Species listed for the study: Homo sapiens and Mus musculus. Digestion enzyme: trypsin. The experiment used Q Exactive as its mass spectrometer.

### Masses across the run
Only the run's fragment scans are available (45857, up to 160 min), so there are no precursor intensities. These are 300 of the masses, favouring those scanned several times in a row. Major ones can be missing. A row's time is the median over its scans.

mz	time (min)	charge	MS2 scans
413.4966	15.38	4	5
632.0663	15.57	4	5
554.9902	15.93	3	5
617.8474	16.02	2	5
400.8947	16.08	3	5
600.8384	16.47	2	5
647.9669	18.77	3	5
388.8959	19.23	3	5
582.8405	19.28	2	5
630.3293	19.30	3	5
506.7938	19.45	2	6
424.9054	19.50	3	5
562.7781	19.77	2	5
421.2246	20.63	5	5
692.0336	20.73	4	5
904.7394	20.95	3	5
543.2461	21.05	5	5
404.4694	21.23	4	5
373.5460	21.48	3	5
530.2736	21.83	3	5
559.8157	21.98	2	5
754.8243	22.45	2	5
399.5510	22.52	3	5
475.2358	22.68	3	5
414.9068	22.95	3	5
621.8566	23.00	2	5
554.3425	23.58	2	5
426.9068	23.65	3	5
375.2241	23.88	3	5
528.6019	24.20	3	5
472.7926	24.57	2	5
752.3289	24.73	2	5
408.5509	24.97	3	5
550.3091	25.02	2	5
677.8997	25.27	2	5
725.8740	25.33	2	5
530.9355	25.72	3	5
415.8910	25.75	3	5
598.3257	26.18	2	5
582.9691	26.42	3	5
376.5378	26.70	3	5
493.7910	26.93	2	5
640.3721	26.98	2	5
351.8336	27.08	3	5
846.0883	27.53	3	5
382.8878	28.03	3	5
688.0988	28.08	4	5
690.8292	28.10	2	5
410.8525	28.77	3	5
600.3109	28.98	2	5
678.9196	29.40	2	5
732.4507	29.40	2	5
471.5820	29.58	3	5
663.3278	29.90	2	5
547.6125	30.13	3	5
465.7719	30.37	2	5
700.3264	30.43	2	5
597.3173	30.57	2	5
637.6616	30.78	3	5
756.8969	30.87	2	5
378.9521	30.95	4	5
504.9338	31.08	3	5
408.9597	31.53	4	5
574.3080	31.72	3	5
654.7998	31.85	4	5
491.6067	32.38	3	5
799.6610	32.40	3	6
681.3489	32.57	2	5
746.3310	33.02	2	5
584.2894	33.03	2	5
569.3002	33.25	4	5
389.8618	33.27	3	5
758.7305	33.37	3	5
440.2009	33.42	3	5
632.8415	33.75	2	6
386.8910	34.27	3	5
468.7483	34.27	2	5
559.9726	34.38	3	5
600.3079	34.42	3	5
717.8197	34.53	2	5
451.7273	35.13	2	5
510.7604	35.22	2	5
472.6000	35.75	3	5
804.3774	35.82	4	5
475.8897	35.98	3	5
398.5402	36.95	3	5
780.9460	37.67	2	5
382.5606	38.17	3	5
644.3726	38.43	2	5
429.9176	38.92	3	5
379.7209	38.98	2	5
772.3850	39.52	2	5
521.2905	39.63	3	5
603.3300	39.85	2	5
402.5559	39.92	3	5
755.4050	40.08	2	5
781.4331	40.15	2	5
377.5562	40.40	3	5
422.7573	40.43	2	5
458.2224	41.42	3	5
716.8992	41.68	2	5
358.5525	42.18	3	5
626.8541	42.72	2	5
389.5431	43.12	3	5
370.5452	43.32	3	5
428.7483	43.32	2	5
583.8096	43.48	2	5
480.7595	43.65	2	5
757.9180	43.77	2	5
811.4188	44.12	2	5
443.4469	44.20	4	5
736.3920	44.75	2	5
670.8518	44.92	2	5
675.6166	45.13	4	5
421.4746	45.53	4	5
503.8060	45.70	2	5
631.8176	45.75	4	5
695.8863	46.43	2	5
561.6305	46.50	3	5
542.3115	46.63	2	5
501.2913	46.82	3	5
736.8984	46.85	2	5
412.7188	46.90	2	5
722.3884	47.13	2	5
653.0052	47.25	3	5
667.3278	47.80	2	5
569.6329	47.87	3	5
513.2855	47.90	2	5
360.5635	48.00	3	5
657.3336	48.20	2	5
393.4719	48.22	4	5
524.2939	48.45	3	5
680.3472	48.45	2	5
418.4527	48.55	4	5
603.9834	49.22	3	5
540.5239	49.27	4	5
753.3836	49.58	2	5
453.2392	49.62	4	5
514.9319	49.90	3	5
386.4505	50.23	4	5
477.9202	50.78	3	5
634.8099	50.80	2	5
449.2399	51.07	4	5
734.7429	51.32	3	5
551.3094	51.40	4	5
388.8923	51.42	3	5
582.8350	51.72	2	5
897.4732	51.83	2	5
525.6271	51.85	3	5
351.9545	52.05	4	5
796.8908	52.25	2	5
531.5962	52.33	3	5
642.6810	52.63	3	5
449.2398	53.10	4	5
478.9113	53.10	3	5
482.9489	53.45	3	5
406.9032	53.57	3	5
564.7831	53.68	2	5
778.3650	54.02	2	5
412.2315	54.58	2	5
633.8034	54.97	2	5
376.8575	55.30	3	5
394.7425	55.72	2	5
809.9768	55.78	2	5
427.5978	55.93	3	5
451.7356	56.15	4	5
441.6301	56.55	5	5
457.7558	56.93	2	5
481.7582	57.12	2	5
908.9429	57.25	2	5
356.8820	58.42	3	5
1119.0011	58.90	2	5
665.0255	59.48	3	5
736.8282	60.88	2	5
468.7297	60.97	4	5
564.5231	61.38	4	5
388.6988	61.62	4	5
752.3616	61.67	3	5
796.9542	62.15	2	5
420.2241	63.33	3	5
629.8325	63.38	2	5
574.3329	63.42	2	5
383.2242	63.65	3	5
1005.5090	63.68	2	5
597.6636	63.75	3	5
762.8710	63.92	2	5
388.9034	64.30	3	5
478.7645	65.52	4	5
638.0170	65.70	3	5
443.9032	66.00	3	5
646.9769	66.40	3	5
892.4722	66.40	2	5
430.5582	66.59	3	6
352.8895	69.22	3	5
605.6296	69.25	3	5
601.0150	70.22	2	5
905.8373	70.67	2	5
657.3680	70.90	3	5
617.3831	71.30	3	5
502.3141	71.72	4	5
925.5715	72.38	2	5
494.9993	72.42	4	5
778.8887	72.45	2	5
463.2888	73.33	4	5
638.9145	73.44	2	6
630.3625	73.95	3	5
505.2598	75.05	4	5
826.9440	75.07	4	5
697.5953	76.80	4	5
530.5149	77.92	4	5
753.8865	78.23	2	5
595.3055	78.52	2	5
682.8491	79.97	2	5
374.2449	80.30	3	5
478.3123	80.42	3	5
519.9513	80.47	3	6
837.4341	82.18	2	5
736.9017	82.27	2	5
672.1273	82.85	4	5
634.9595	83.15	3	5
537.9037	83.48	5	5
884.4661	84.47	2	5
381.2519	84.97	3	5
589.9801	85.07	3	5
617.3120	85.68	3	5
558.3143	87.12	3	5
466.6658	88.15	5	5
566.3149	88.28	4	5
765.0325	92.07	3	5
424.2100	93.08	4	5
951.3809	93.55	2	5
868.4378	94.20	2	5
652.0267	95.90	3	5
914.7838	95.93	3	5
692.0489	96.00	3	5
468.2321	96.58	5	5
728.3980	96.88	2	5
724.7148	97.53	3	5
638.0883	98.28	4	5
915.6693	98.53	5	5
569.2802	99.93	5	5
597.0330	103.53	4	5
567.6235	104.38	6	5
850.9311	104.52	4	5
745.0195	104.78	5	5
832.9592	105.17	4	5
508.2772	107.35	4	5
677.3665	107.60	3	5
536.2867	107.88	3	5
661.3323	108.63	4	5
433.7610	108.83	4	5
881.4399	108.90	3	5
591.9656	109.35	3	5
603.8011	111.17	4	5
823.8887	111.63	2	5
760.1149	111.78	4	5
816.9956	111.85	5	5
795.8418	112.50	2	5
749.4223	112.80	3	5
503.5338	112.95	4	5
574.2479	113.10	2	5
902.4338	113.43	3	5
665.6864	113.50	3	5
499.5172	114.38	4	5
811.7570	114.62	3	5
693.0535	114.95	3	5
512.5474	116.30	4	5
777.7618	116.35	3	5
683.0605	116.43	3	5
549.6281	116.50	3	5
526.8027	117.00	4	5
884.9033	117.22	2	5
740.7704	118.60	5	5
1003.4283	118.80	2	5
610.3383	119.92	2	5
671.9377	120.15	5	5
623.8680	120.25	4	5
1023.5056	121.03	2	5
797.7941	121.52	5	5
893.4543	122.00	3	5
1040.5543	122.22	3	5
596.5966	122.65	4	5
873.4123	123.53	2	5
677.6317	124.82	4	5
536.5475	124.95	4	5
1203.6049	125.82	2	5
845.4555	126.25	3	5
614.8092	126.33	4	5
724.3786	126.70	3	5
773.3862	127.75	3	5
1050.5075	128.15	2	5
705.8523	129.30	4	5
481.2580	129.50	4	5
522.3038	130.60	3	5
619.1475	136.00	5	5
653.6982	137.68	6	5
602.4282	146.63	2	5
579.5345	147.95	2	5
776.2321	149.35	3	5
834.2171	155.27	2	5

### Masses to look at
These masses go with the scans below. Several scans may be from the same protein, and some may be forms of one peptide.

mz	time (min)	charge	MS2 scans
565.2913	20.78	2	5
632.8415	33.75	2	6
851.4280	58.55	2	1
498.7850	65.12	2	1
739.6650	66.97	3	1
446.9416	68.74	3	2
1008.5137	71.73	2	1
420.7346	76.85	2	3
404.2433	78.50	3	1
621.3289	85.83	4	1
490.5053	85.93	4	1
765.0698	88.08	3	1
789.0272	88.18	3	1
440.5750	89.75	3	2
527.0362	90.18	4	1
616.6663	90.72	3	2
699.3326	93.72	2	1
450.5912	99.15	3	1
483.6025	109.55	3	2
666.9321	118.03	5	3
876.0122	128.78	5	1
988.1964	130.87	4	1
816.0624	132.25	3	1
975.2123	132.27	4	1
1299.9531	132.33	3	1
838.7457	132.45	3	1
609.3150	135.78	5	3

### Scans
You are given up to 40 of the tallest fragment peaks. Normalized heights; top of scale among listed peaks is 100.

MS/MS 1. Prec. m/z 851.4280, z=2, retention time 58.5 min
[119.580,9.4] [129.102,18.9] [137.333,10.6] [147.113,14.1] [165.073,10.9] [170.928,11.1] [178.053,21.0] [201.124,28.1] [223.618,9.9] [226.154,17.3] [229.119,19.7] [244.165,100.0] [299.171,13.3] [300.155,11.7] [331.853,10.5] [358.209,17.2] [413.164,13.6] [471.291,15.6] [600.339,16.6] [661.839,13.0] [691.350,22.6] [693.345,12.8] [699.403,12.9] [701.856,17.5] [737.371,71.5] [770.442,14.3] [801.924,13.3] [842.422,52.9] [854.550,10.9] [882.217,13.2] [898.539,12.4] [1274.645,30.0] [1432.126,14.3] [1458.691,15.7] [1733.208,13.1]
Possible peptides:
  EVAQDC(cam)TKAVELNPK, firm, 99%
Source protein: Mitochondrial import receptor subunit TOM70 (TOMM70, O94826)
Ions assigned:
* 147.113 = y1
* 244.165 = y2
* 358.209 = y3
* 471.291 = y4
* 600.339 = y5
* 699.403 = y6
* 770.442 = y7
* 898.539 = y8
* 1274.645 = y11
* 701.856 = y12(2+)
* 737.371 = y13(2+)
* 229.119 = b2
* 300.155 = b3
* 1458.691 = b13
* 129.102 = y1-H2O
* 226.154 = y2-H2O
* 693.345 = y12-NH3(2+)
* 201.124 = a2
* 842.422 = p-H2O(2+)
* 299.171 = int. VAQ

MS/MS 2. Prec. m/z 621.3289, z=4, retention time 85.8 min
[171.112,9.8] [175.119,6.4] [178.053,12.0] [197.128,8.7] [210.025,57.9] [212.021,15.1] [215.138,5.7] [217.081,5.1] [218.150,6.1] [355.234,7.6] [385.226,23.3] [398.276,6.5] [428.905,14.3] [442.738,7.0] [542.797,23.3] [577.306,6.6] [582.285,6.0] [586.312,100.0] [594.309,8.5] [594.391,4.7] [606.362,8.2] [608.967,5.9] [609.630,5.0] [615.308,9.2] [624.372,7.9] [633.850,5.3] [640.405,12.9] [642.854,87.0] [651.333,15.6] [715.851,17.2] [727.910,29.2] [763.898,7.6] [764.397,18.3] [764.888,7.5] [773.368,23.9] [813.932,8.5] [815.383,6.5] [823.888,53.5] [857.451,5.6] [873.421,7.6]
Possible peptides:
  ELKVGIPVTDENGNRLGESANAAK, good, 90%
Source protein: Sideroflexin-1 (SFXN1, Q9H9B4)
Ions assigned:
* 218.150 = y2
* 594.309 = y12(2+)
* 651.333 = y13(2+)
* 715.851 = y14(2+)
* 773.368 = y15(2+)
* 823.888 = y16(2+)
* 873.421 = y17(2+)
* 640.405 = b6
* 815.383 = y16-NH3(2+)
* 215.138 = a2
* 398.276 = int. LKVG

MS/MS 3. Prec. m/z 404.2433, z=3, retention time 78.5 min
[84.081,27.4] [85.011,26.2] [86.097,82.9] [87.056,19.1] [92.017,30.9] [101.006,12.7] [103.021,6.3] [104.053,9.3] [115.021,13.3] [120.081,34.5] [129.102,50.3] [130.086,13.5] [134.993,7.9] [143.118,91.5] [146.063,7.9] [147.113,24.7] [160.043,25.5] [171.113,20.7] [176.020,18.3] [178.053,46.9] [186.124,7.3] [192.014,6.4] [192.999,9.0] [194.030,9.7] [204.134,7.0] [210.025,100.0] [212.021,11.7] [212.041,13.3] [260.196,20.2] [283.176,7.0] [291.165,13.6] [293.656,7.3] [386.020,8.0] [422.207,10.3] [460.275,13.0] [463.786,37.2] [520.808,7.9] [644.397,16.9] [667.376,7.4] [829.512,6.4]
Possible peptides:
  GLNPGKAIAEIK, firm, 99%
Source protein: Succinate dehydrogenase [ubiquinone] iron-sulfur subunit, mitochondrial (SDHB, P21912)
Ions assigned:
* 147.113 = y1
* 260.196 = y2
* 460.275 = y4
* 644.397 = y6
* 829.512 = y8
* 463.786 = y9(2+)
* 520.808 = y10(2+)
* 171.113 = b2
* 129.102 = y1-H2O
* 130.086 = y1-NH3
* 422.207 = b5-NH3
* 143.118 = a2
* 283.176 = int. PGK
* 84.081 = immonium K-NH3
* 86.097 = immonium L/I
* 87.056 = immonium N

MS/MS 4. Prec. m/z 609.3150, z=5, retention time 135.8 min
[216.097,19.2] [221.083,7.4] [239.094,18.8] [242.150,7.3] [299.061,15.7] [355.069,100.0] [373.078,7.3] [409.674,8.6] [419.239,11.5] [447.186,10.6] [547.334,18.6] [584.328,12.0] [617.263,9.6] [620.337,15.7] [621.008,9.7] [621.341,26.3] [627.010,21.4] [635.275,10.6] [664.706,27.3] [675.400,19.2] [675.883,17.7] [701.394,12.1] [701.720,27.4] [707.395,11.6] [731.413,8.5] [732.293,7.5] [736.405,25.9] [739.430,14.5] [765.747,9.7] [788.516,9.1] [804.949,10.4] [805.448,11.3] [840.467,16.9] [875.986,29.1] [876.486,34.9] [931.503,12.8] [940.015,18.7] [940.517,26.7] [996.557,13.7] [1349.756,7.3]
Possible peptides:
  QAYTGNNSSQIQAAMKGFEEVIKKFPR, firm, 99%
Source protein: Mitochondrial import receptor subunit TOM70 (TOMM70, O94826)
Ions assigned:
* 419.239 = y3
* 547.334 = y4
* 788.516 = y6
* 1349.756 = y11
* 739.430 = y12(2+)
* 804.949 = y13(2+)
* 840.467 = y14(2+)
* 875.986 = y15(2+)
* 584.328 = y15(3+)
* 940.015 = y16(2+)
* 627.010 = y16(3+)
* 996.557 = y17(2+)
* 664.706 = y17(3+)
* 707.395 = y18(3+)
* 736.405 = y19(3+)
* 635.275 = b6
* 931.503 = y16-NH3(2+)
* 447.186 = b4-NH3
* 617.263 = b6-H2O
* 732.293 = b7-NH3
* 216.097 = int. SQ
* 242.150 = int. QI
* 805.448 = y13(2+) iso1
* 876.486 = y15(2+) iso1
* 940.517 = y16(2+) iso1

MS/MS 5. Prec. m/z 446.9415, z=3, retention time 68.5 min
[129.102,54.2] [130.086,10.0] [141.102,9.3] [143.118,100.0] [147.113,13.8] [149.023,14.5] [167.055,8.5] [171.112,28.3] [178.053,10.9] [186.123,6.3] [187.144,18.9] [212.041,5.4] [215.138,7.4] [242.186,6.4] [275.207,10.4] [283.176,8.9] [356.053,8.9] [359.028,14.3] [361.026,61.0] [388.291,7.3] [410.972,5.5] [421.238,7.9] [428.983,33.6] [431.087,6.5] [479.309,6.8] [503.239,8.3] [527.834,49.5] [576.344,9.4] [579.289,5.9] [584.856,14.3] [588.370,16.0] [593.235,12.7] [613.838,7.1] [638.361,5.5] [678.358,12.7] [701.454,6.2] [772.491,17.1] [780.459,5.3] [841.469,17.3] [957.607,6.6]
Compared with scan 3, the neutral mass is about 128.09 Da heavier. The peaks in common include scan 3's b2 and y1. Shifted by that mass, divided by the ion's charge: that scan's y2 to 388.291 (y3 here), y4 to 588.370 (y5 here), y6 to 772.491 (y7 here), y8 to 957.607 (y9 here), y9(2+) to 527.834 (y10(2+) here).
Possible peptides:
  GLNPGKAIAEIKK, firm, 99%
Source protein: Succinate dehydrogenase [ubiquinone] iron-sulfur subunit, mitochondrial (SDHB, P21912)
Ions assigned:
* 147.113 = y1
* 275.207 = y2
* 388.291 = y3
* 588.370 = y5
* 701.454 = y6
* 772.491 = y7
* 957.607 = y9
* 479.309 = y9(2+)
* 527.834 = y10(2+)
* 584.856 = y11(2+)
* 171.112 = b2
* 638.361 = b7
* 129.102 = y1-H2O
* 130.086 = y1-NH3
* 576.344 = y11-NH3(2+)
* 143.118 = a2
* 186.123 = int. GK
* 242.186 = int. IK
* 283.176 = int. PGK

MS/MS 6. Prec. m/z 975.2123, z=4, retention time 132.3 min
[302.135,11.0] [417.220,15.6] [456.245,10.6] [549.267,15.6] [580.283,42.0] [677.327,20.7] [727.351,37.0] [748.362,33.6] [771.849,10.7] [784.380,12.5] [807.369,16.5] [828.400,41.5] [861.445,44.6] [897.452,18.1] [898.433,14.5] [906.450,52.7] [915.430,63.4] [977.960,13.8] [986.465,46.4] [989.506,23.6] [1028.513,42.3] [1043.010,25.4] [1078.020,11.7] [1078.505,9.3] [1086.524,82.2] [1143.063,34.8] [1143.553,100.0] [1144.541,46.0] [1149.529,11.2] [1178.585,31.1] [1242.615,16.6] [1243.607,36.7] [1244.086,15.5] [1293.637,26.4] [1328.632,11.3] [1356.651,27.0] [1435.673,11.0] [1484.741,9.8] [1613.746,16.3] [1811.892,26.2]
Possible peptides:
  AGKYEQAIQC(cam)YTEAISLC(cam)PTEKNVDLSTFYQNR, firm, 99%
Source protein: Mitochondrial import receptor subunit TOM70 (TOMM70, O94826)
Ions assigned:
* 417.220 = y3
* 580.283 = y4
* 727.351 = y5
* 828.400 = y6
* 915.430 = y7
* 1028.513 = y8
* 1143.553 = y9
* 1242.615 = y10
* 1356.651 = y11
* 1484.741 = y12
* 1811.892 = y15
* 906.450 = y15(2+)
* 986.465 = y16(2+)
* 1043.010 = y17(2+)
* 1086.524 = y18(2+)
* 1143.063 = y19(2+)
* 1178.585 = y20(2+)
* 1293.637 = y22(2+)
* 549.267 = b5
* 677.327 = b6
* 748.362 = b7
* 861.445 = b8
* 989.506 = b9
* 1149.529 = b10
* 771.849 = b13(2+)
* 1613.746 = b14
* 807.369 = b14(2+)
* 1328.632 = b23(2+)
* 1435.673 = b25(2+)
* 897.452 = y15-H2O(2+)
* 977.960 = y16-NH3(2+)
* 1078.020 = y18-NH3(2+)
* 302.135 = int. TEA
* 456.245 = int. PTEK

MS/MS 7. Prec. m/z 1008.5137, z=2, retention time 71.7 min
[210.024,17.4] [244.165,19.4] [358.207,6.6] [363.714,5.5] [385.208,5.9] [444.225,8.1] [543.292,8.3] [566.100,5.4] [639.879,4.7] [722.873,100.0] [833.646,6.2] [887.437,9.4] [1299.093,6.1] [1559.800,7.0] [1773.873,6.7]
Relative to scan 1, the neutral mass is about 314.17 Da heavier. Recurring here: that scan's y2 and y3. Moved by the same mass: scan 1's b2 to 543.292 (b4 here).
Possible peptides:
  WKEVAQDC(cam)TKAVELNPK, good, 90%
Source protein: Mitochondrial import receptor subunit TOM70 (TOMM70, O94826)
Ions assigned:
* 244.165 = y2
* 358.207 = y3
* 444.225 = b3
* 543.292 = b4

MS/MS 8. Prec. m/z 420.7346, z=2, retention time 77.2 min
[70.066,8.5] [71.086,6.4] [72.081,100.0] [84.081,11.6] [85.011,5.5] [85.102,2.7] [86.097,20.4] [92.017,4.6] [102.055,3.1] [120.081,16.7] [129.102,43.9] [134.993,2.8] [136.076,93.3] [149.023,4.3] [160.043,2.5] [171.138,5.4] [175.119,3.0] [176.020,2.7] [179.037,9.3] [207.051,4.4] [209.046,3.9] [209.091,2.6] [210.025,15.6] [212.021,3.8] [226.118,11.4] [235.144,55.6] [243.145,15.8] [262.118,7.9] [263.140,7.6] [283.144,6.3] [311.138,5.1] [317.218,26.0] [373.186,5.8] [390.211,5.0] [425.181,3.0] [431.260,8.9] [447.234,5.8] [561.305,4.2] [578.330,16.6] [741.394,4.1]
Possible peptides:
  VYFNKGL, firm, 98%
Source protein: Sideroflexin-1 (SFXN1, Q9H9B4) (or a close relative)
Ions assigned:
* 317.218 = y3
* 431.260 = y4
* 578.330 = y5
* 741.394 = y6
* 263.140 = b2
* 561.305 = y5-NH3
* 235.144 = a2
* 243.145 = int. NK
* 262.118 = int. FN
* 283.144 = int. YF-CO
* 311.138 = int. YF
* 390.211 = int. FNK
* 425.181 = int. YFN
* 447.234 = int. FNKG
* 72.081 = immonium V
* 84.081 = immonium K-NH3
* 86.097 = immonium L/I
* 120.081 = immonium F
* 136.076 = immonium Y

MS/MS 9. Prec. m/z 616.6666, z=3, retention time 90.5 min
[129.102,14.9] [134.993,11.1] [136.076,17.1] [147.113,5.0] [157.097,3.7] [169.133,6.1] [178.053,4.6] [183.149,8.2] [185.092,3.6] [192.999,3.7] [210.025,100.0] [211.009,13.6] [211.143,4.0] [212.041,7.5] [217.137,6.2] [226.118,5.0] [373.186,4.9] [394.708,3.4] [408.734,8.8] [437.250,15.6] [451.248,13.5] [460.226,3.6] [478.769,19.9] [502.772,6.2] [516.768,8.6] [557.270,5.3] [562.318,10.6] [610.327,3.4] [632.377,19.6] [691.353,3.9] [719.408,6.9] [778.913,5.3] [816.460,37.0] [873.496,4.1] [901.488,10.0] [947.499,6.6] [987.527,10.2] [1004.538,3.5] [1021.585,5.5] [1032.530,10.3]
Possible peptides:
  YKNREPLMPSPQFIK, firm, 99%
Source protein: Mitochondrial import receptor subunit TOM70 (TOMM70, O94826)
Ions assigned:
* 147.113 = y1
* 632.377 = y5
* 719.408 = y6
* 816.460 = y7
* 408.734 = y7(2+)
* 947.499 = y8
* 778.913 = y13(2+)
* 691.353 = b5
* 394.708 = b6(2+)
* 901.488 = b7
* 451.248 = b7(2+)
* 1032.530 = b8
* 516.768 = b8(2+)
* 129.102 = y1-H2O
* 873.496 = a7
* 1004.538 = a8
* 373.186 = int. PQF
* 557.270 = int. PSPQF
* 136.076 = immonium Y

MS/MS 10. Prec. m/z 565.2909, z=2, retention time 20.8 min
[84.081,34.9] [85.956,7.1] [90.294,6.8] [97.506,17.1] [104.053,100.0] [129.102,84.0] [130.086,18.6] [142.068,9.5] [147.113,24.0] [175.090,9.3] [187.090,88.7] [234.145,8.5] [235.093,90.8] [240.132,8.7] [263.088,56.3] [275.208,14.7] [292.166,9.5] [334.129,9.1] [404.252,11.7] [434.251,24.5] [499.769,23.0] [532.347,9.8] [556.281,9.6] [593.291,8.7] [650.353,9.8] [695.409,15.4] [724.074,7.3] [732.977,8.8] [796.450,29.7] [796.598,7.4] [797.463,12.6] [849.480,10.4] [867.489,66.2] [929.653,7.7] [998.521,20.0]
Possible peptides:
  MMATYKEKK, firm, 99%
Source protein: Succinate dehydrogenase [ubiquinone] iron-sulfur subunit, mitochondrial (SDHB, P21912)
Ions assigned:
* 147.113 = y1
* 275.208 = y2
* 404.252 = y3
* 532.347 = y4
* 695.409 = y5
* 796.450 = y6
* 867.489 = y7
* 434.251 = y7(2+)
* 998.521 = y8
* 499.769 = y8(2+)
* 263.088 = b2
* 334.129 = b3
* 129.102 = y1-H2O
* 130.086 = y1-NH3
* 849.480 = y7-H2O
* 235.093 = a2
* 556.281 = p-H2O(2+)
* 292.166 = int. YK
* 84.081 = immonium K-NH3
* 104.053 = immonium M

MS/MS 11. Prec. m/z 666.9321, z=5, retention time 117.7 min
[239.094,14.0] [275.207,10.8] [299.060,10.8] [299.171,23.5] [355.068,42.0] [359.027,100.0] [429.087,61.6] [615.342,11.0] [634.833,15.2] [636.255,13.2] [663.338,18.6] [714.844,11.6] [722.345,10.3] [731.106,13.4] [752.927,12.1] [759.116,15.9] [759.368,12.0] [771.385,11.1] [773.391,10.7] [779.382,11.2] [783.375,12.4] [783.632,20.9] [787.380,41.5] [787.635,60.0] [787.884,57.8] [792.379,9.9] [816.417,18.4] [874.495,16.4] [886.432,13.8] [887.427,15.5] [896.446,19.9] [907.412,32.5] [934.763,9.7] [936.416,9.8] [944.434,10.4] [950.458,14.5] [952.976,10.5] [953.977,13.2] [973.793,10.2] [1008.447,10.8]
Possible peptides:
  AINLAKSEMEMAHLYSLC(cam)DAAHAQTEVAKK, good, 90%
Source protein: Mitochondrial import receptor subunit TOM70 (TOMM70, O94826)
Ions assigned:
* 275.207 = y2
* 874.495 = y8
* 634.833 = y12(2+)
* 714.844 = y13(2+)
* 771.385 = y14(2+)
* 952.976 = y17(2+)
* 907.412 = y24(3+)
* 973.793 = y26(3+)
* 299.171 = b3
* 887.427 = y16-H2O(2+)
* 886.432 = b16-H2O(2+)

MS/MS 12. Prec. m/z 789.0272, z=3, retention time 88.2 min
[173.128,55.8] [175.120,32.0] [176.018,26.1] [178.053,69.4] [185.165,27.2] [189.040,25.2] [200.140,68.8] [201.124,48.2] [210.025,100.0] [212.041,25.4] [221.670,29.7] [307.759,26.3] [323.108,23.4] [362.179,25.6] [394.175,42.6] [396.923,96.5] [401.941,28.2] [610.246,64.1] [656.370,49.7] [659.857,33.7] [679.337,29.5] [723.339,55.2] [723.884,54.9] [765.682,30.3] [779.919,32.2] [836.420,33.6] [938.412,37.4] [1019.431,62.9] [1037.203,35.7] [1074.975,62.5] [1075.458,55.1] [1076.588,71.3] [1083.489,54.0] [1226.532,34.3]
Possible peptides:
  AKQYMEEENYDKIISEC(cam)SK, good, 90%
Source protein: Mitochondrial import receptor subunit TOM70 (TOMM70, O94826)
Ions assigned:
* 394.175 = y3
* 610.246 = y5
* 723.339 = y6
* 836.420 = y7
* 1019.431 = y16(2+)
* 1083.489 = y17(2+)
* 200.140 = b2
* 1074.975 = y17-NH3(2+)

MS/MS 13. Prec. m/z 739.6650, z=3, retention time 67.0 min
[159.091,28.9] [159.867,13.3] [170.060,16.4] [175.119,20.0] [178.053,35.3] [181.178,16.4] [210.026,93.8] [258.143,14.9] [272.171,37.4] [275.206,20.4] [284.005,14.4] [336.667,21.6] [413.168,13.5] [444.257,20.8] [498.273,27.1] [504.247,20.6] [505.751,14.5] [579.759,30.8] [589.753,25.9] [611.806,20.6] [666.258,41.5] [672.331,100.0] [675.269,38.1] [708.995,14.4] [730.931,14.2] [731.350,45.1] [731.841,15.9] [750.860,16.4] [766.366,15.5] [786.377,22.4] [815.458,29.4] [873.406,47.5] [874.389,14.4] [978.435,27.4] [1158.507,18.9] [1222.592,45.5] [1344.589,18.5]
Possible peptides:
  HYKTTPEADDWSNPSSEPR, good, 90%
Source protein: [Pyruvate dehydrogenase (acetyl-transferring)] kinase isozyme 3, mitochondrial (PDK3, Q15120)
Ions assigned:
* 175.119 = y1
* 272.171 = y2
* 672.331 = y6
* 336.667 = y6(2+)
* 786.377 = y7
* 873.406 = y8
* 1158.507 = b10
* 579.759 = b10(2+)
* 1344.589 = b11
* 413.168 = int. PEAD
* 159.091 = immonium W

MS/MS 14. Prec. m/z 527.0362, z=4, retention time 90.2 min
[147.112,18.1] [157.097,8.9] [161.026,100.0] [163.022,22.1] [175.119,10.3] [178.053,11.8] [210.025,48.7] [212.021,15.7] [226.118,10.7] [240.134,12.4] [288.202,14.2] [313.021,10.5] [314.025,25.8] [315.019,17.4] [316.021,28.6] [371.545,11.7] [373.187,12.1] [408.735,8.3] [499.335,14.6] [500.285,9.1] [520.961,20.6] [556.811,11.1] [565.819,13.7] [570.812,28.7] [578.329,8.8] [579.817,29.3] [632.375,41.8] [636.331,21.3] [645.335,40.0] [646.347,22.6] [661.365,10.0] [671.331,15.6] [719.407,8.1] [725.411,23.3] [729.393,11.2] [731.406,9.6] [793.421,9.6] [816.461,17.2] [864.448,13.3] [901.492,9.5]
Compared with scan 9, this peptide measures about 257.14 Da heavier. The peaks in common include scan 9's y1, y5, y6, y7 and y7(2+). Shifted by that mass, divided by the ion's charge: that scan's b7(2+) to 579.817 (b9(2+) here), b8(2+) to 645.335 (b10(2+) here).
Possible peptides:
  EKYKNREPLMPSPQFIK, good, 90%
Source protein: Mitochondrial import receptor subunit TOM70 (TOMM70, O94826)
Ions assigned:
* 147.112 = y1
* 632.375 = y5
* 719.407 = y6
* 816.461 = y7
* 408.735 = y7(2+)
* 579.817 = b9(2+)
* 645.335 = b10(2+)
* 240.134 = b2-H2O
* 570.812 = b9-H2O(2+)
* 636.331 = b10-H2O(2+)
* 373.187 = int. PQF

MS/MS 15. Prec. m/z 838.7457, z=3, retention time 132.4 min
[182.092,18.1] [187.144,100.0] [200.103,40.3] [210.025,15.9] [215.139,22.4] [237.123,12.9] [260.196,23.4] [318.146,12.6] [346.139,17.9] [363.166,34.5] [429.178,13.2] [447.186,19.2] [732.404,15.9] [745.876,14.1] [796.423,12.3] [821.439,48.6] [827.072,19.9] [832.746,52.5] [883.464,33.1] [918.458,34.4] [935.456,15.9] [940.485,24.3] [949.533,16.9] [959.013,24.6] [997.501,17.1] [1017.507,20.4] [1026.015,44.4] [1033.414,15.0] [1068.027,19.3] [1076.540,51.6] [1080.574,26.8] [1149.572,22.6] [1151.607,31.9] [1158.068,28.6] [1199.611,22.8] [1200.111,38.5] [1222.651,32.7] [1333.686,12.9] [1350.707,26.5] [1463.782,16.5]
Relative to scan 4, the neutral mass is about 528.32 Da lighter. Shifted by that mass, divided by the ion's charge: that scan's y6 to 260.196 (y2 here), y11 to 821.439 (y7 here), y17(2+) to 732.404 (y13(2+) here).
Possible peptides:
  QAYTGNNSSQIQAAMKGFEEVIK, firm, 99%
Source protein: Mitochondrial import receptor subunit TOM70 (TOMM70, O94826)
Ions assigned:
* 260.196 = y2
* 821.439 = y7
* 949.533 = y8
* 1080.574 = y9
* 1151.607 = y10
* 1222.651 = y11
* 1350.707 = y12
* 1463.782 = y13
* 732.404 = y13(2+)
* 796.423 = y14(2+)
* 883.464 = y16(2+)
* 940.485 = y17(2+)
* 997.501 = y18(2+)
* 1026.015 = y19(2+)
* 1076.540 = y20(2+)
* 1158.068 = y21(2+)
* 200.103 = b2
* 363.166 = b3
* 1333.686 = y12-NH3
* 1017.507 = y19-NH3(2+)
* 1068.027 = y20-NH3(2+)
* 182.092 = b2-H2O
* 346.139 = b3-NH3
* 447.186 = b4-NH3
* 832.746 = p-H2O(3+)

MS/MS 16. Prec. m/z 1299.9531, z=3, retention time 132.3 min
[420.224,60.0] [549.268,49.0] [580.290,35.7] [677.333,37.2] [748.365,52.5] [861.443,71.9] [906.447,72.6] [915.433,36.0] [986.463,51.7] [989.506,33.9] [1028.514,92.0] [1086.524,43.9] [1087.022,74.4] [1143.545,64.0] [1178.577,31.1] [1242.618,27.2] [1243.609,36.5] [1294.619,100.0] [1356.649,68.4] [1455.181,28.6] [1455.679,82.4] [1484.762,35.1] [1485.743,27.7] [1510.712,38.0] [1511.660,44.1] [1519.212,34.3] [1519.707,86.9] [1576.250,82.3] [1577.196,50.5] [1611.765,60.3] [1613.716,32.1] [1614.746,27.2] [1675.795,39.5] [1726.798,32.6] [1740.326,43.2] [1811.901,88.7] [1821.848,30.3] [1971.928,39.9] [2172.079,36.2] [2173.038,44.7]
The same neutral mass as scan 6, in a different charge state and at about the same time. Recurring here: that scan's y10, y11, y12, y15, y15(2+), y16(2+), y18(2+) and y20(2+).
Possible peptides:
  AGKYEQAIQC(cam)YTEAISLC(cam)PTEKNVDLSTFYQNR, firm, 99%
Source protein: Mitochondrial import receptor subunit TOM70 (TOMM70, O94826)
Ions assigned:
* 580.290 = y4
* 915.433 = y7
* 1028.514 = y8
* 1143.545 = y9
* 1242.618 = y10
* 1356.649 = y11
* 1484.762 = y12
* 1811.901 = y15
* 906.447 = y15(2+)
* 1971.928 = y16
* 986.463 = y16(2+)
* 2172.079 = y18
* 1086.524 = y18(2+)
* 1178.577 = y20(2+)
* 1455.181 = y24(2+)
* 1519.212 = y25(2+)
* 420.224 = b4
* 549.268 = b5
* 677.333 = b6
* 748.365 = b7
* 861.443 = b8
* 989.506 = b9
* 1613.716 = b14
* 1726.798 = b15
* 1510.712 = y25-NH3(2+)
* 1087.022 = y18(2+) iso1
* 1455.679 = y24(2+) iso1
* 1519.707 = y25(2+) iso1

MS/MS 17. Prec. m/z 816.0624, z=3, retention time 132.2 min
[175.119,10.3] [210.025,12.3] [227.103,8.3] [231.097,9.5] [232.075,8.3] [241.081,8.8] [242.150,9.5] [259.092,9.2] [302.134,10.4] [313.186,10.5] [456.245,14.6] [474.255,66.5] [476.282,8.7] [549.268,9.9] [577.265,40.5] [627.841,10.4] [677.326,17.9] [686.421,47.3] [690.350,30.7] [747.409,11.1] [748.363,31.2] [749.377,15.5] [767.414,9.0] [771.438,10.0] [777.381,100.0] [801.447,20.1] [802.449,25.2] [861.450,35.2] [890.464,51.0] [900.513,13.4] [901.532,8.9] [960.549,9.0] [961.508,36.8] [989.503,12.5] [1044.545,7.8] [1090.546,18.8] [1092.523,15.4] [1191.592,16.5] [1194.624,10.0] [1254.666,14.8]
Relative to scan 6, the neutral mass is about 1451.65 Da lighter. Shared peaks include scan 6's b5, b6, b7, b8 and b9.
Possible peptides:
  AGKYEQAIQCYTEAISLCPTEK, firm, 99%
Source protein: Mitochondrial import receptor subunit TOM70 (TOMM70, O94826)
Ions assigned:
* 474.255 = y4
* 577.265 = y5
* 690.350 = y6
* 777.381 = y7
* 890.464 = y8
* 961.508 = y9
* 1090.546 = y10
* 1191.592 = y11
* 549.268 = b5
* 677.326 = b6
* 748.363 = b7
* 861.450 = b8
* 989.503 = b9
* 1092.523 = b10
* 456.245 = y4-H2O
* 231.097 = int. TE
* 232.075 = int. QC
* 242.150 = int. IQ
* 302.134 = int. TEA
* 313.186 = int. QAI

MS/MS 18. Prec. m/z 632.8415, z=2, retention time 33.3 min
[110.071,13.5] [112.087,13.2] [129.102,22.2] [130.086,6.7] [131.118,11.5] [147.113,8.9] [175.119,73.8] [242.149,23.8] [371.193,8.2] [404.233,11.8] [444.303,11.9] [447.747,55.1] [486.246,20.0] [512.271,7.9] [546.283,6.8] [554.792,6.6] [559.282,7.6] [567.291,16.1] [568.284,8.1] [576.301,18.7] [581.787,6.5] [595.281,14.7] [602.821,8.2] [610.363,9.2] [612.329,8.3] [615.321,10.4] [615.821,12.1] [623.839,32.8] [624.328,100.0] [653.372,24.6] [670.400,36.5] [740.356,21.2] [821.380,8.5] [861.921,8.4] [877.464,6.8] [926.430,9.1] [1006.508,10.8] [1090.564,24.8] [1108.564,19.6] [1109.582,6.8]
Possible peptides:
  IQESHPELRR, firm, 99%
Source protein: Sideroflexin-1 (SFXN1, Q9H9B4)
Ions assigned:
* 175.119 = y1
* 444.303 = y3
* 670.400 = y5
* 404.233 = y6(2+)
* 447.747 = y7(2+)
* 512.271 = y8(2+)
* 576.301 = y9(2+)
* 242.149 = b2
* 371.193 = b3
* 595.281 = b5
* 821.380 = b7
* 1090.564 = b9
* 653.372 = y5-NH3
* 877.464 = y7-NH3
* 1006.508 = y8-NH3
* 567.291 = y9-H2O(2+)
* 623.839 = p-H2O(2+)
* 624.328 = p-NH3(2+)
* 110.071 = immonium H
* 112.087 = immonium R-NH3

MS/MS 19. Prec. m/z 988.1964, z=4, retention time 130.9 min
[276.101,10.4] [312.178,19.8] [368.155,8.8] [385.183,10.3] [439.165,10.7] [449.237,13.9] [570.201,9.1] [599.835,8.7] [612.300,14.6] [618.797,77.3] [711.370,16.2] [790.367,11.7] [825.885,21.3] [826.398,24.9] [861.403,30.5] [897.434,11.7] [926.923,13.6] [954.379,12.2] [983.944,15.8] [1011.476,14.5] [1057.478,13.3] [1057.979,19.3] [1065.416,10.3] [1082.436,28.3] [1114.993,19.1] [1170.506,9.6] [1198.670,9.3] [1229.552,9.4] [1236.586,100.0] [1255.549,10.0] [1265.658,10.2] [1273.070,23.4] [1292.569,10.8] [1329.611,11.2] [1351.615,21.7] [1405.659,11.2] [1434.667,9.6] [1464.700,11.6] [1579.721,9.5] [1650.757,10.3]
Possible peptides:
  GSMYMQQQQPLLSTQDFNMAADIDPQNADVYHHR, firm, 99%
Source protein: Mitochondrial import receptor subunit TOM70 (TOMM70, O94826)
Ions assigned:
* 312.178 = y2
* 449.237 = y3
* 612.300 = y4
* 711.370 = y5
* 826.398 = y6
* 897.434 = y7
* 1011.476 = y8
* 1236.586 = y10
* 618.797 = y10(2+)
* 1351.615 = y11
* 1464.700 = y12
* 1579.721 = y13
* 790.367 = y13(2+)
* 1650.757 = y14
* 825.885 = y14(2+)
* 861.403 = y15(2+)
* 926.923 = y16(2+)
* 983.944 = y17(2+)
* 1057.478 = y18(2+)
* 1114.993 = y19(2+)
* 1229.552 = y21(2+)
* 1273.070 = y22(2+)
* 1329.611 = y23(2+)
* 1434.667 = y25(2+)
* 276.101 = b3
* 439.165 = b4
* 570.201 = b5
* 954.379 = b8
* 1082.436 = b9
* 1292.569 = b11
* 1405.659 = b12
* 1170.506 = y20-NH3(2+)
* 1065.416 = b9-NH3
* 385.183 = int. QQQ
* 1057.979 = y18(2+) iso1

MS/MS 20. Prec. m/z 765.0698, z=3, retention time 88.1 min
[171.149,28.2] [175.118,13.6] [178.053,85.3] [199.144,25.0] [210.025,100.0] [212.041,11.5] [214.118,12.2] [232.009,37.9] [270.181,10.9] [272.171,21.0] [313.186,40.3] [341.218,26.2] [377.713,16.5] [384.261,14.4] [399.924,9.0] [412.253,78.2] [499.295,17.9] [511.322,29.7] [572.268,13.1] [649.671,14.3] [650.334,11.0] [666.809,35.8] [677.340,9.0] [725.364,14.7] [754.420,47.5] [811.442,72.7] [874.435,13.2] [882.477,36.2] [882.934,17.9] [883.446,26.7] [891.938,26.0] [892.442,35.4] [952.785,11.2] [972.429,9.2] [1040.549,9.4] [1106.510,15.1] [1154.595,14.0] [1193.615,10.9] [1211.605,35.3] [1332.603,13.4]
Possible peptides:
  VVAAAVPSSGSGVGGGGTAGPGTGGLPR, firm, 99%
Source protein: Mitochondrial import receptor subunit TOM70 (TOMM70, O94826)
Ions assigned:
* 175.118 = y1
* 272.171 = y2
* 499.295 = y5
* 754.420 = y8
* 377.713 = y8(2+)
* 811.442 = y9
* 882.477 = y10
* 1040.549 = y12
* 1154.595 = y14
* 1211.605 = y15
* 891.938 = y22(2+)
* 199.144 = b2
* 270.181 = b3
* 341.218 = b4
* 412.253 = b5
* 511.322 = b6
* 1193.615 = y15-H2O
* 882.934 = y22-H2O(2+)
* 171.149 = a2
* 384.261 = a5
* 214.118 = int. AAA
* 313.186 = int. VAAA
* 892.442 = y22(2+) iso1

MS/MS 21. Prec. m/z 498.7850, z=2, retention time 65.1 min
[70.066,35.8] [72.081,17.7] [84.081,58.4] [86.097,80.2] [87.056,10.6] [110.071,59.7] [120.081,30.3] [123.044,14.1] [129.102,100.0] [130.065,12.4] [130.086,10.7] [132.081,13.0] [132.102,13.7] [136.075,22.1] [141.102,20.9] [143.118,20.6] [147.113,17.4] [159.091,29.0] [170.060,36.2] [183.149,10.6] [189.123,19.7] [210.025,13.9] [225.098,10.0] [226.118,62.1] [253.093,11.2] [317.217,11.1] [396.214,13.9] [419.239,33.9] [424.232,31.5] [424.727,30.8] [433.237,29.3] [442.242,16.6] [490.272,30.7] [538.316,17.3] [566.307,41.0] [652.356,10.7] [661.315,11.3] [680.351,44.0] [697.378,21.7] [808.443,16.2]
Possible peptides:
  RVYFNKGL, firm, 99%
Source protein: Sideroflexin-1 (SFXN1, Q9H9B4)
Ions assigned:
* 132.102 = y1
* 189.123 = y2
* 317.217 = y3
* 419.239 = b3
* 566.307 = b4
* 680.351 = b5
* 808.443 = b6
* 433.237 = b7(2+)
* 396.214 = b6-NH3(2+)
* 424.232 = b7-H2O(2+)
* 424.727 = b7-NH3(2+)
* 538.316 = a4
* 652.356 = a5
* 490.272 = p-NH3(2+)
* 72.081 = immonium V
* 84.081 = immonium K-NH3
* 86.097 = immonium L/I
* 87.056 = immonium N
* 120.081 = immonium F
* 136.075 = immonium Y

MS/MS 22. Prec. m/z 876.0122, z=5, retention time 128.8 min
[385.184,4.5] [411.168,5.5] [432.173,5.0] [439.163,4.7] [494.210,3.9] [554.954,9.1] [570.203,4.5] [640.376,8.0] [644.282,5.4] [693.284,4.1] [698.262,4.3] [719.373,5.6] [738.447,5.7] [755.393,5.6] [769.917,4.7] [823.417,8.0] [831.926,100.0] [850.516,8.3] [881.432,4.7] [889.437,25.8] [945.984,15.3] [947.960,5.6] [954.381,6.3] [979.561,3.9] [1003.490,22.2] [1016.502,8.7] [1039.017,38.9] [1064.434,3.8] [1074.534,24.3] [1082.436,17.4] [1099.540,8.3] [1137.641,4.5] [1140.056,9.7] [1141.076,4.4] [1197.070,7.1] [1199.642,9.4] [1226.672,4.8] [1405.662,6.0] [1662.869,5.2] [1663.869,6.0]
Compared with scan 19, this peptide measures about 426.27 Da heavier. Recurring here: that scan's b4, b5, b8, b9 and b12. Moved by the same mass, divided by the ion's charge: scan 19's y2 to 738.447 (y6 here), y5 to 1137.641 (y9 here), y10 to 1662.869 (y14 here), y10(2+) to 831.926 (y14(2+) here), y13(2+) to 1003.490 (y17(2+) here).
Possible peptides:
  GSMYMQQQQPLLSTQDFNMAADIDPQNADVYHHRGQLK, good, 90%
Source protein: Mitochondrial import receptor subunit TOM70 (TOMM70, O94826)
Ions assigned:
* 738.447 = y6
* 1137.641 = y9
* 719.373 = y12(2+)
* 1662.869 = y14
* 831.926 = y14(2+)
* 554.954 = y14(3+)
* 889.437 = y15(2+)
* 945.984 = y16(2+)
* 1003.490 = y17(2+)
* 1039.017 = y18(2+)
* 1074.534 = y19(2+)
* 1140.056 = y20(2+)
* 1197.070 = y21(2+)
* 439.163 = b4
* 570.203 = b5
* 698.262 = b6
* 954.381 = b8
* 1082.436 = b9
* 1405.662 = b12
* 823.417 = y14-NH3(2+)
* 1064.434 = b9-H2O
* 411.168 = a4
* 385.184 = int. QQQ
* 432.173 = int. STQD
* 1663.869 = y14 iso1

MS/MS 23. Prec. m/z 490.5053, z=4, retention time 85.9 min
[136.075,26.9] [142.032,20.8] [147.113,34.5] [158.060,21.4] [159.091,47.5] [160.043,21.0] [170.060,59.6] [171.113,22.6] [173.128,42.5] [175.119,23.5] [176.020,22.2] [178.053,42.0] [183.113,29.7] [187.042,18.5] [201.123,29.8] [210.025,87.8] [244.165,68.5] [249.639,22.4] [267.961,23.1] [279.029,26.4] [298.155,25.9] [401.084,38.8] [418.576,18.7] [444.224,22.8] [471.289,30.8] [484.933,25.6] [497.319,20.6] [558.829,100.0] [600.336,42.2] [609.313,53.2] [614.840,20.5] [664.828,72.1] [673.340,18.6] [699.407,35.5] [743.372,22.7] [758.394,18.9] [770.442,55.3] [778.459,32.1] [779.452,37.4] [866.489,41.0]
Against scan 1, the neutral mass is about 257.15 Da heavier. Shared peaks include that scan's y1, y2, y4, y5, y6 and y7.
Possible peptides:
  WKEVAQDCTKAVELNPK, firm, 99%
Source protein: Mitochondrial import receptor subunit TOM70 (TOMM70, O94826)
Ions assigned:
* 147.113 = y1
* 244.165 = y2
* 471.289 = y4
* 600.336 = y5
* 699.407 = y6
* 770.442 = y7
* 609.313 = y11(2+)
* 673.340 = y12(2+)
* 758.394 = y14(2+)
* 444.224 = b3
* 664.828 = y12-NH3(2+)
* 298.155 = b2-NH3
* 159.091 = immonium W

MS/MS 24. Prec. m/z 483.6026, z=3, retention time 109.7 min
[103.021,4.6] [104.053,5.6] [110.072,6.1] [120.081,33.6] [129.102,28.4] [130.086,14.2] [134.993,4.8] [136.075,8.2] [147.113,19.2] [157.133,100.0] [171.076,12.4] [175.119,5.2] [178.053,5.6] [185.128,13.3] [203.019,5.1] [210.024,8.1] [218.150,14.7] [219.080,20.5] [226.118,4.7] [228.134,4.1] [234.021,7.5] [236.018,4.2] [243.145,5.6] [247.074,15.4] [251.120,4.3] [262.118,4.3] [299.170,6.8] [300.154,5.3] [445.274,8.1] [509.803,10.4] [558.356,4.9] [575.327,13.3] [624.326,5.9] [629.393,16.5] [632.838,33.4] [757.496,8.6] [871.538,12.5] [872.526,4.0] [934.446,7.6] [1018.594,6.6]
Possible peptides:
  AIDMFNKAINLAK, firm, 99%
Source protein: Mitochondrial import receptor subunit TOM70 (TOMM70, O94826)
Ions assigned:
* 147.113 = y1
* 218.150 = y2
* 445.274 = y4
* 558.356 = y5
* 629.393 = y6
* 757.496 = y7
* 871.538 = y8
* 1018.594 = y9
* 509.803 = y9(2+)
* 575.327 = y10(2+)
* 632.838 = y11(2+)
* 185.128 = b2
* 300.154 = b3
* 129.102 = y1-H2O
* 130.086 = y1-NH3
* 624.326 = y11-NH3(2+)
* 157.133 = a2
* 219.080 = int. DM-CO
* 228.134 = int. IN
* 243.145 = int. NK
* 247.074 = int. DM
* 262.118 = int. FN
* 299.170 = int. AIN
* 104.053 = immonium M
* 120.081 = immonium F

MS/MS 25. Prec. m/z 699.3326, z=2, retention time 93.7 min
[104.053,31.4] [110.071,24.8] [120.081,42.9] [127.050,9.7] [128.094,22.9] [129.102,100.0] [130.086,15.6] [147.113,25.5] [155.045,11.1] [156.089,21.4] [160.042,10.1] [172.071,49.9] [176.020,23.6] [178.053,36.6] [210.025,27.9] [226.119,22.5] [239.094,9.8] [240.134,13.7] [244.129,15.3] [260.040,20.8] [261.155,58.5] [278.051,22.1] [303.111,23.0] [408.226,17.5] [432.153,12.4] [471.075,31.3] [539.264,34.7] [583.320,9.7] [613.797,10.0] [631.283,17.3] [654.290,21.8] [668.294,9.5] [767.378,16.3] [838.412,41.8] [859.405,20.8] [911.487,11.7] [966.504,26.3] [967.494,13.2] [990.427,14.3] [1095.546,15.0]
Possible peptides:
  GNMEKAIDMFNK, firm, 99%
Source protein: Mitochondrial import receptor subunit TOM70 (TOMM70, O94826)
Ions assigned:
* 147.113 = y1
* 261.155 = y2
* 408.226 = y3
* 539.264 = y4
* 654.290 = y5
* 767.378 = y6
* 838.412 = y7
* 966.504 = y8
* 1095.546 = y9
* 613.797 = y10(2+)
* 172.071 = b2
* 303.111 = b3
* 432.153 = b4
* 631.283 = b6
* 990.427 = b9
* 129.102 = y1-H2O
* 130.086 = y1-NH3
* 244.129 = y2-NH3
* 155.045 = b2-NH3
* 104.053 = immonium M
* 120.081 = immonium F

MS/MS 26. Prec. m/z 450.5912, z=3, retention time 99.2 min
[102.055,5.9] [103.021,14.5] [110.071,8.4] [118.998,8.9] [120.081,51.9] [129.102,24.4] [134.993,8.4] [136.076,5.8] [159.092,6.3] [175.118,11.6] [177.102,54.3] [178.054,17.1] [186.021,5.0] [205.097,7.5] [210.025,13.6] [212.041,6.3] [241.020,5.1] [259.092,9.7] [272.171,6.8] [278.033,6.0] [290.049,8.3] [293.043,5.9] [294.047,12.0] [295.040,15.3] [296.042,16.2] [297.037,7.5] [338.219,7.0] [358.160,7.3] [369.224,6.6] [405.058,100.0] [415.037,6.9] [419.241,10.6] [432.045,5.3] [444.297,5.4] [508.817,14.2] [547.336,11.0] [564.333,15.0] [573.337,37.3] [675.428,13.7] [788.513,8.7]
Against scan 4, the neutral mass is about 1692.79 Da lighter. Shared peaks include scan 4's y3, y4 and y6.
Possible peptides:
  GFEEVIKKFPR, firm, 99%
Source protein: Mitochondrial import receptor subunit TOM70 (TOMM70, O94826)
Ions assigned:
* 175.118 = y1
* 272.171 = y2
* 419.241 = y3
* 547.336 = y4
* 675.428 = y5
* 338.219 = y5(2+)
* 788.513 = y6
* 444.297 = y7(2+)
* 508.817 = y8(2+)
* 573.337 = y9(2+)
* 205.097 = b2
* 564.333 = y9-H2O(2+)
* 177.102 = a2
* 259.092 = int. EE
* 358.160 = int. EEV
* 102.055 = immonium E
* 120.081 = immonium F

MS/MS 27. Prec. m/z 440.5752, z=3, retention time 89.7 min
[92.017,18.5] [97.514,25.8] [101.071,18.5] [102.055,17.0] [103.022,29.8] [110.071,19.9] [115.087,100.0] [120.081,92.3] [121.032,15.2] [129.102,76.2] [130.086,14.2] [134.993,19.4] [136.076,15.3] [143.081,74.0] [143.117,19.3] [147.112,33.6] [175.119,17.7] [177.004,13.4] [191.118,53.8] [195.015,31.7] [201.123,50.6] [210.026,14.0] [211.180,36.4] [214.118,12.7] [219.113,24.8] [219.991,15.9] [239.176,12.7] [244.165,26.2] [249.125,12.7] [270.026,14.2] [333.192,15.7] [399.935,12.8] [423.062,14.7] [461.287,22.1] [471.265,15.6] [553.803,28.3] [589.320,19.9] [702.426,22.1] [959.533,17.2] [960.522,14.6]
Possible peptides:
  AAAFEQLQKWK, firm, 99%
Source protein: Mitochondrial import receptor subunit TOM70 (TOMM70, O94826)
Ions assigned:
* 147.112 = y1
* 333.192 = y2
* 461.287 = y3
* 702.426 = y5
* 959.533 = y7
* 553.803 = y8(2+)
* 589.320 = y9(2+)
* 143.081 = b2
* 214.118 = b3
* 129.102 = y1-H2O
* 130.086 = y1-NH3
* 471.265 = y7-H2O(2+)
* 115.087 = a2
* 191.118 = int. AF-CO
* 219.113 = int. AF
* 101.071 = immonium Q
* 102.055 = immonium E
* 120.081 = immonium F

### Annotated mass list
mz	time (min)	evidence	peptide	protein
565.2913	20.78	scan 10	MMATYKEKK	SDHB
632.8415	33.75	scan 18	IQESHPELRR	SFXN1
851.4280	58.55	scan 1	EVAQDC(cam)TKAVELNPK	TOMM70
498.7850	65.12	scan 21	RVYFNKGL	SFXN1
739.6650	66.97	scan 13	HYKTTPEADDWSNPSSEPR	PDK3
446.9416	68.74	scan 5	GLNPGKAIAEIKK	SDHB
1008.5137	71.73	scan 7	WKEVAQDC(cam)TKAVELNPK	TOMM70
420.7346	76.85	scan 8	VYFNKGL	SFXN1 (or a close relative)
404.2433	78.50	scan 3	GLNPGKAIAEIK	SDHB
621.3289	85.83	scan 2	ELKVGIPVTDENGNRLGESANAAK	SFXN1
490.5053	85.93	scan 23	WKEVAQDCTKAVELNPK	TOMM70
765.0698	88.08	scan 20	VVAAAVPSSGSGVGGGGTAGPGTGGLPR	TOMM70
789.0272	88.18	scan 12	AKQYMEEENYDKIISEC(cam)SK	TOMM70
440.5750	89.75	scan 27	AAAFEQLQKWK	TOMM70
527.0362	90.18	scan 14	EKYKNREPLMPSPQFIK	TOMM70
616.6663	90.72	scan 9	YKNREPLMPSPQFIK	TOMM70
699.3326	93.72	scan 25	GNMEKAIDMFNK	TOMM70
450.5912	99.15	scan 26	GFEEVIKKFPR	TOMM70
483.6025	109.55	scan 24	AIDMFNKAINLAK	TOMM70
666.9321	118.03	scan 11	AINLAKSEMEMAHLYSLC(cam)DAAHAQTEVAKK	TOMM70
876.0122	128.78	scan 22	GSMYMQQQQPLLSTQDFNMAADIDPQNADVYHHRGQLK	TOMM70
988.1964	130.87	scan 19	GSMYMQQQQPLLSTQDFNMAADIDPQNADVYHHR	TOMM70
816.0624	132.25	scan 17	AGKYEQAIQCYTEAISLCPTEK	TOMM70
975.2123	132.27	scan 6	AGKYEQAIQC(cam)YTEAISLC(cam)PTEKNVDLSTFYQNR	TOMM70
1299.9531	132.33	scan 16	AGKYEQAIQC(cam)YTEAISLC(cam)PTEKNVDLSTFYQNR	TOMM70
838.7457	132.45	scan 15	QAYTGNNSSQIQAAMKGFEEVIK	TOMM70
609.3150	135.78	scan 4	QAYTGNNSSQIQAAMKGFEEVIKKFPR	TOMM70

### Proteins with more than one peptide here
- Scans 1, 4, 6, 7, 9, 11, 12, 14, 15, 16, 17, 19, 20, 22, 23, 24, 25, 26 and 27: 17 peptides of Mitochondrial import receptor subunit TOM70 (TOMM70, O94826). These scans cover residues 11-38, 127-185, 242-258, 301-319, 374-411, 448-474 and 559-600 of its 608 residues.
- Scans 2, 8, 18 and 21: 4 peptides of Sideroflexin-1 (SFXN1, Q9H9B4). These scans cover residues 200-223 and 306-322 of its 322 residues. 1 of the peptides could also come from a close relative.
- Scans 3, 5 and 10: 3 peptides of Succinate dehydrogenase [ubiquinone] iron-sulfur subunit, mitochondrial (SDHB, P21912). These scans cover residues 256-277 of its 280 residues.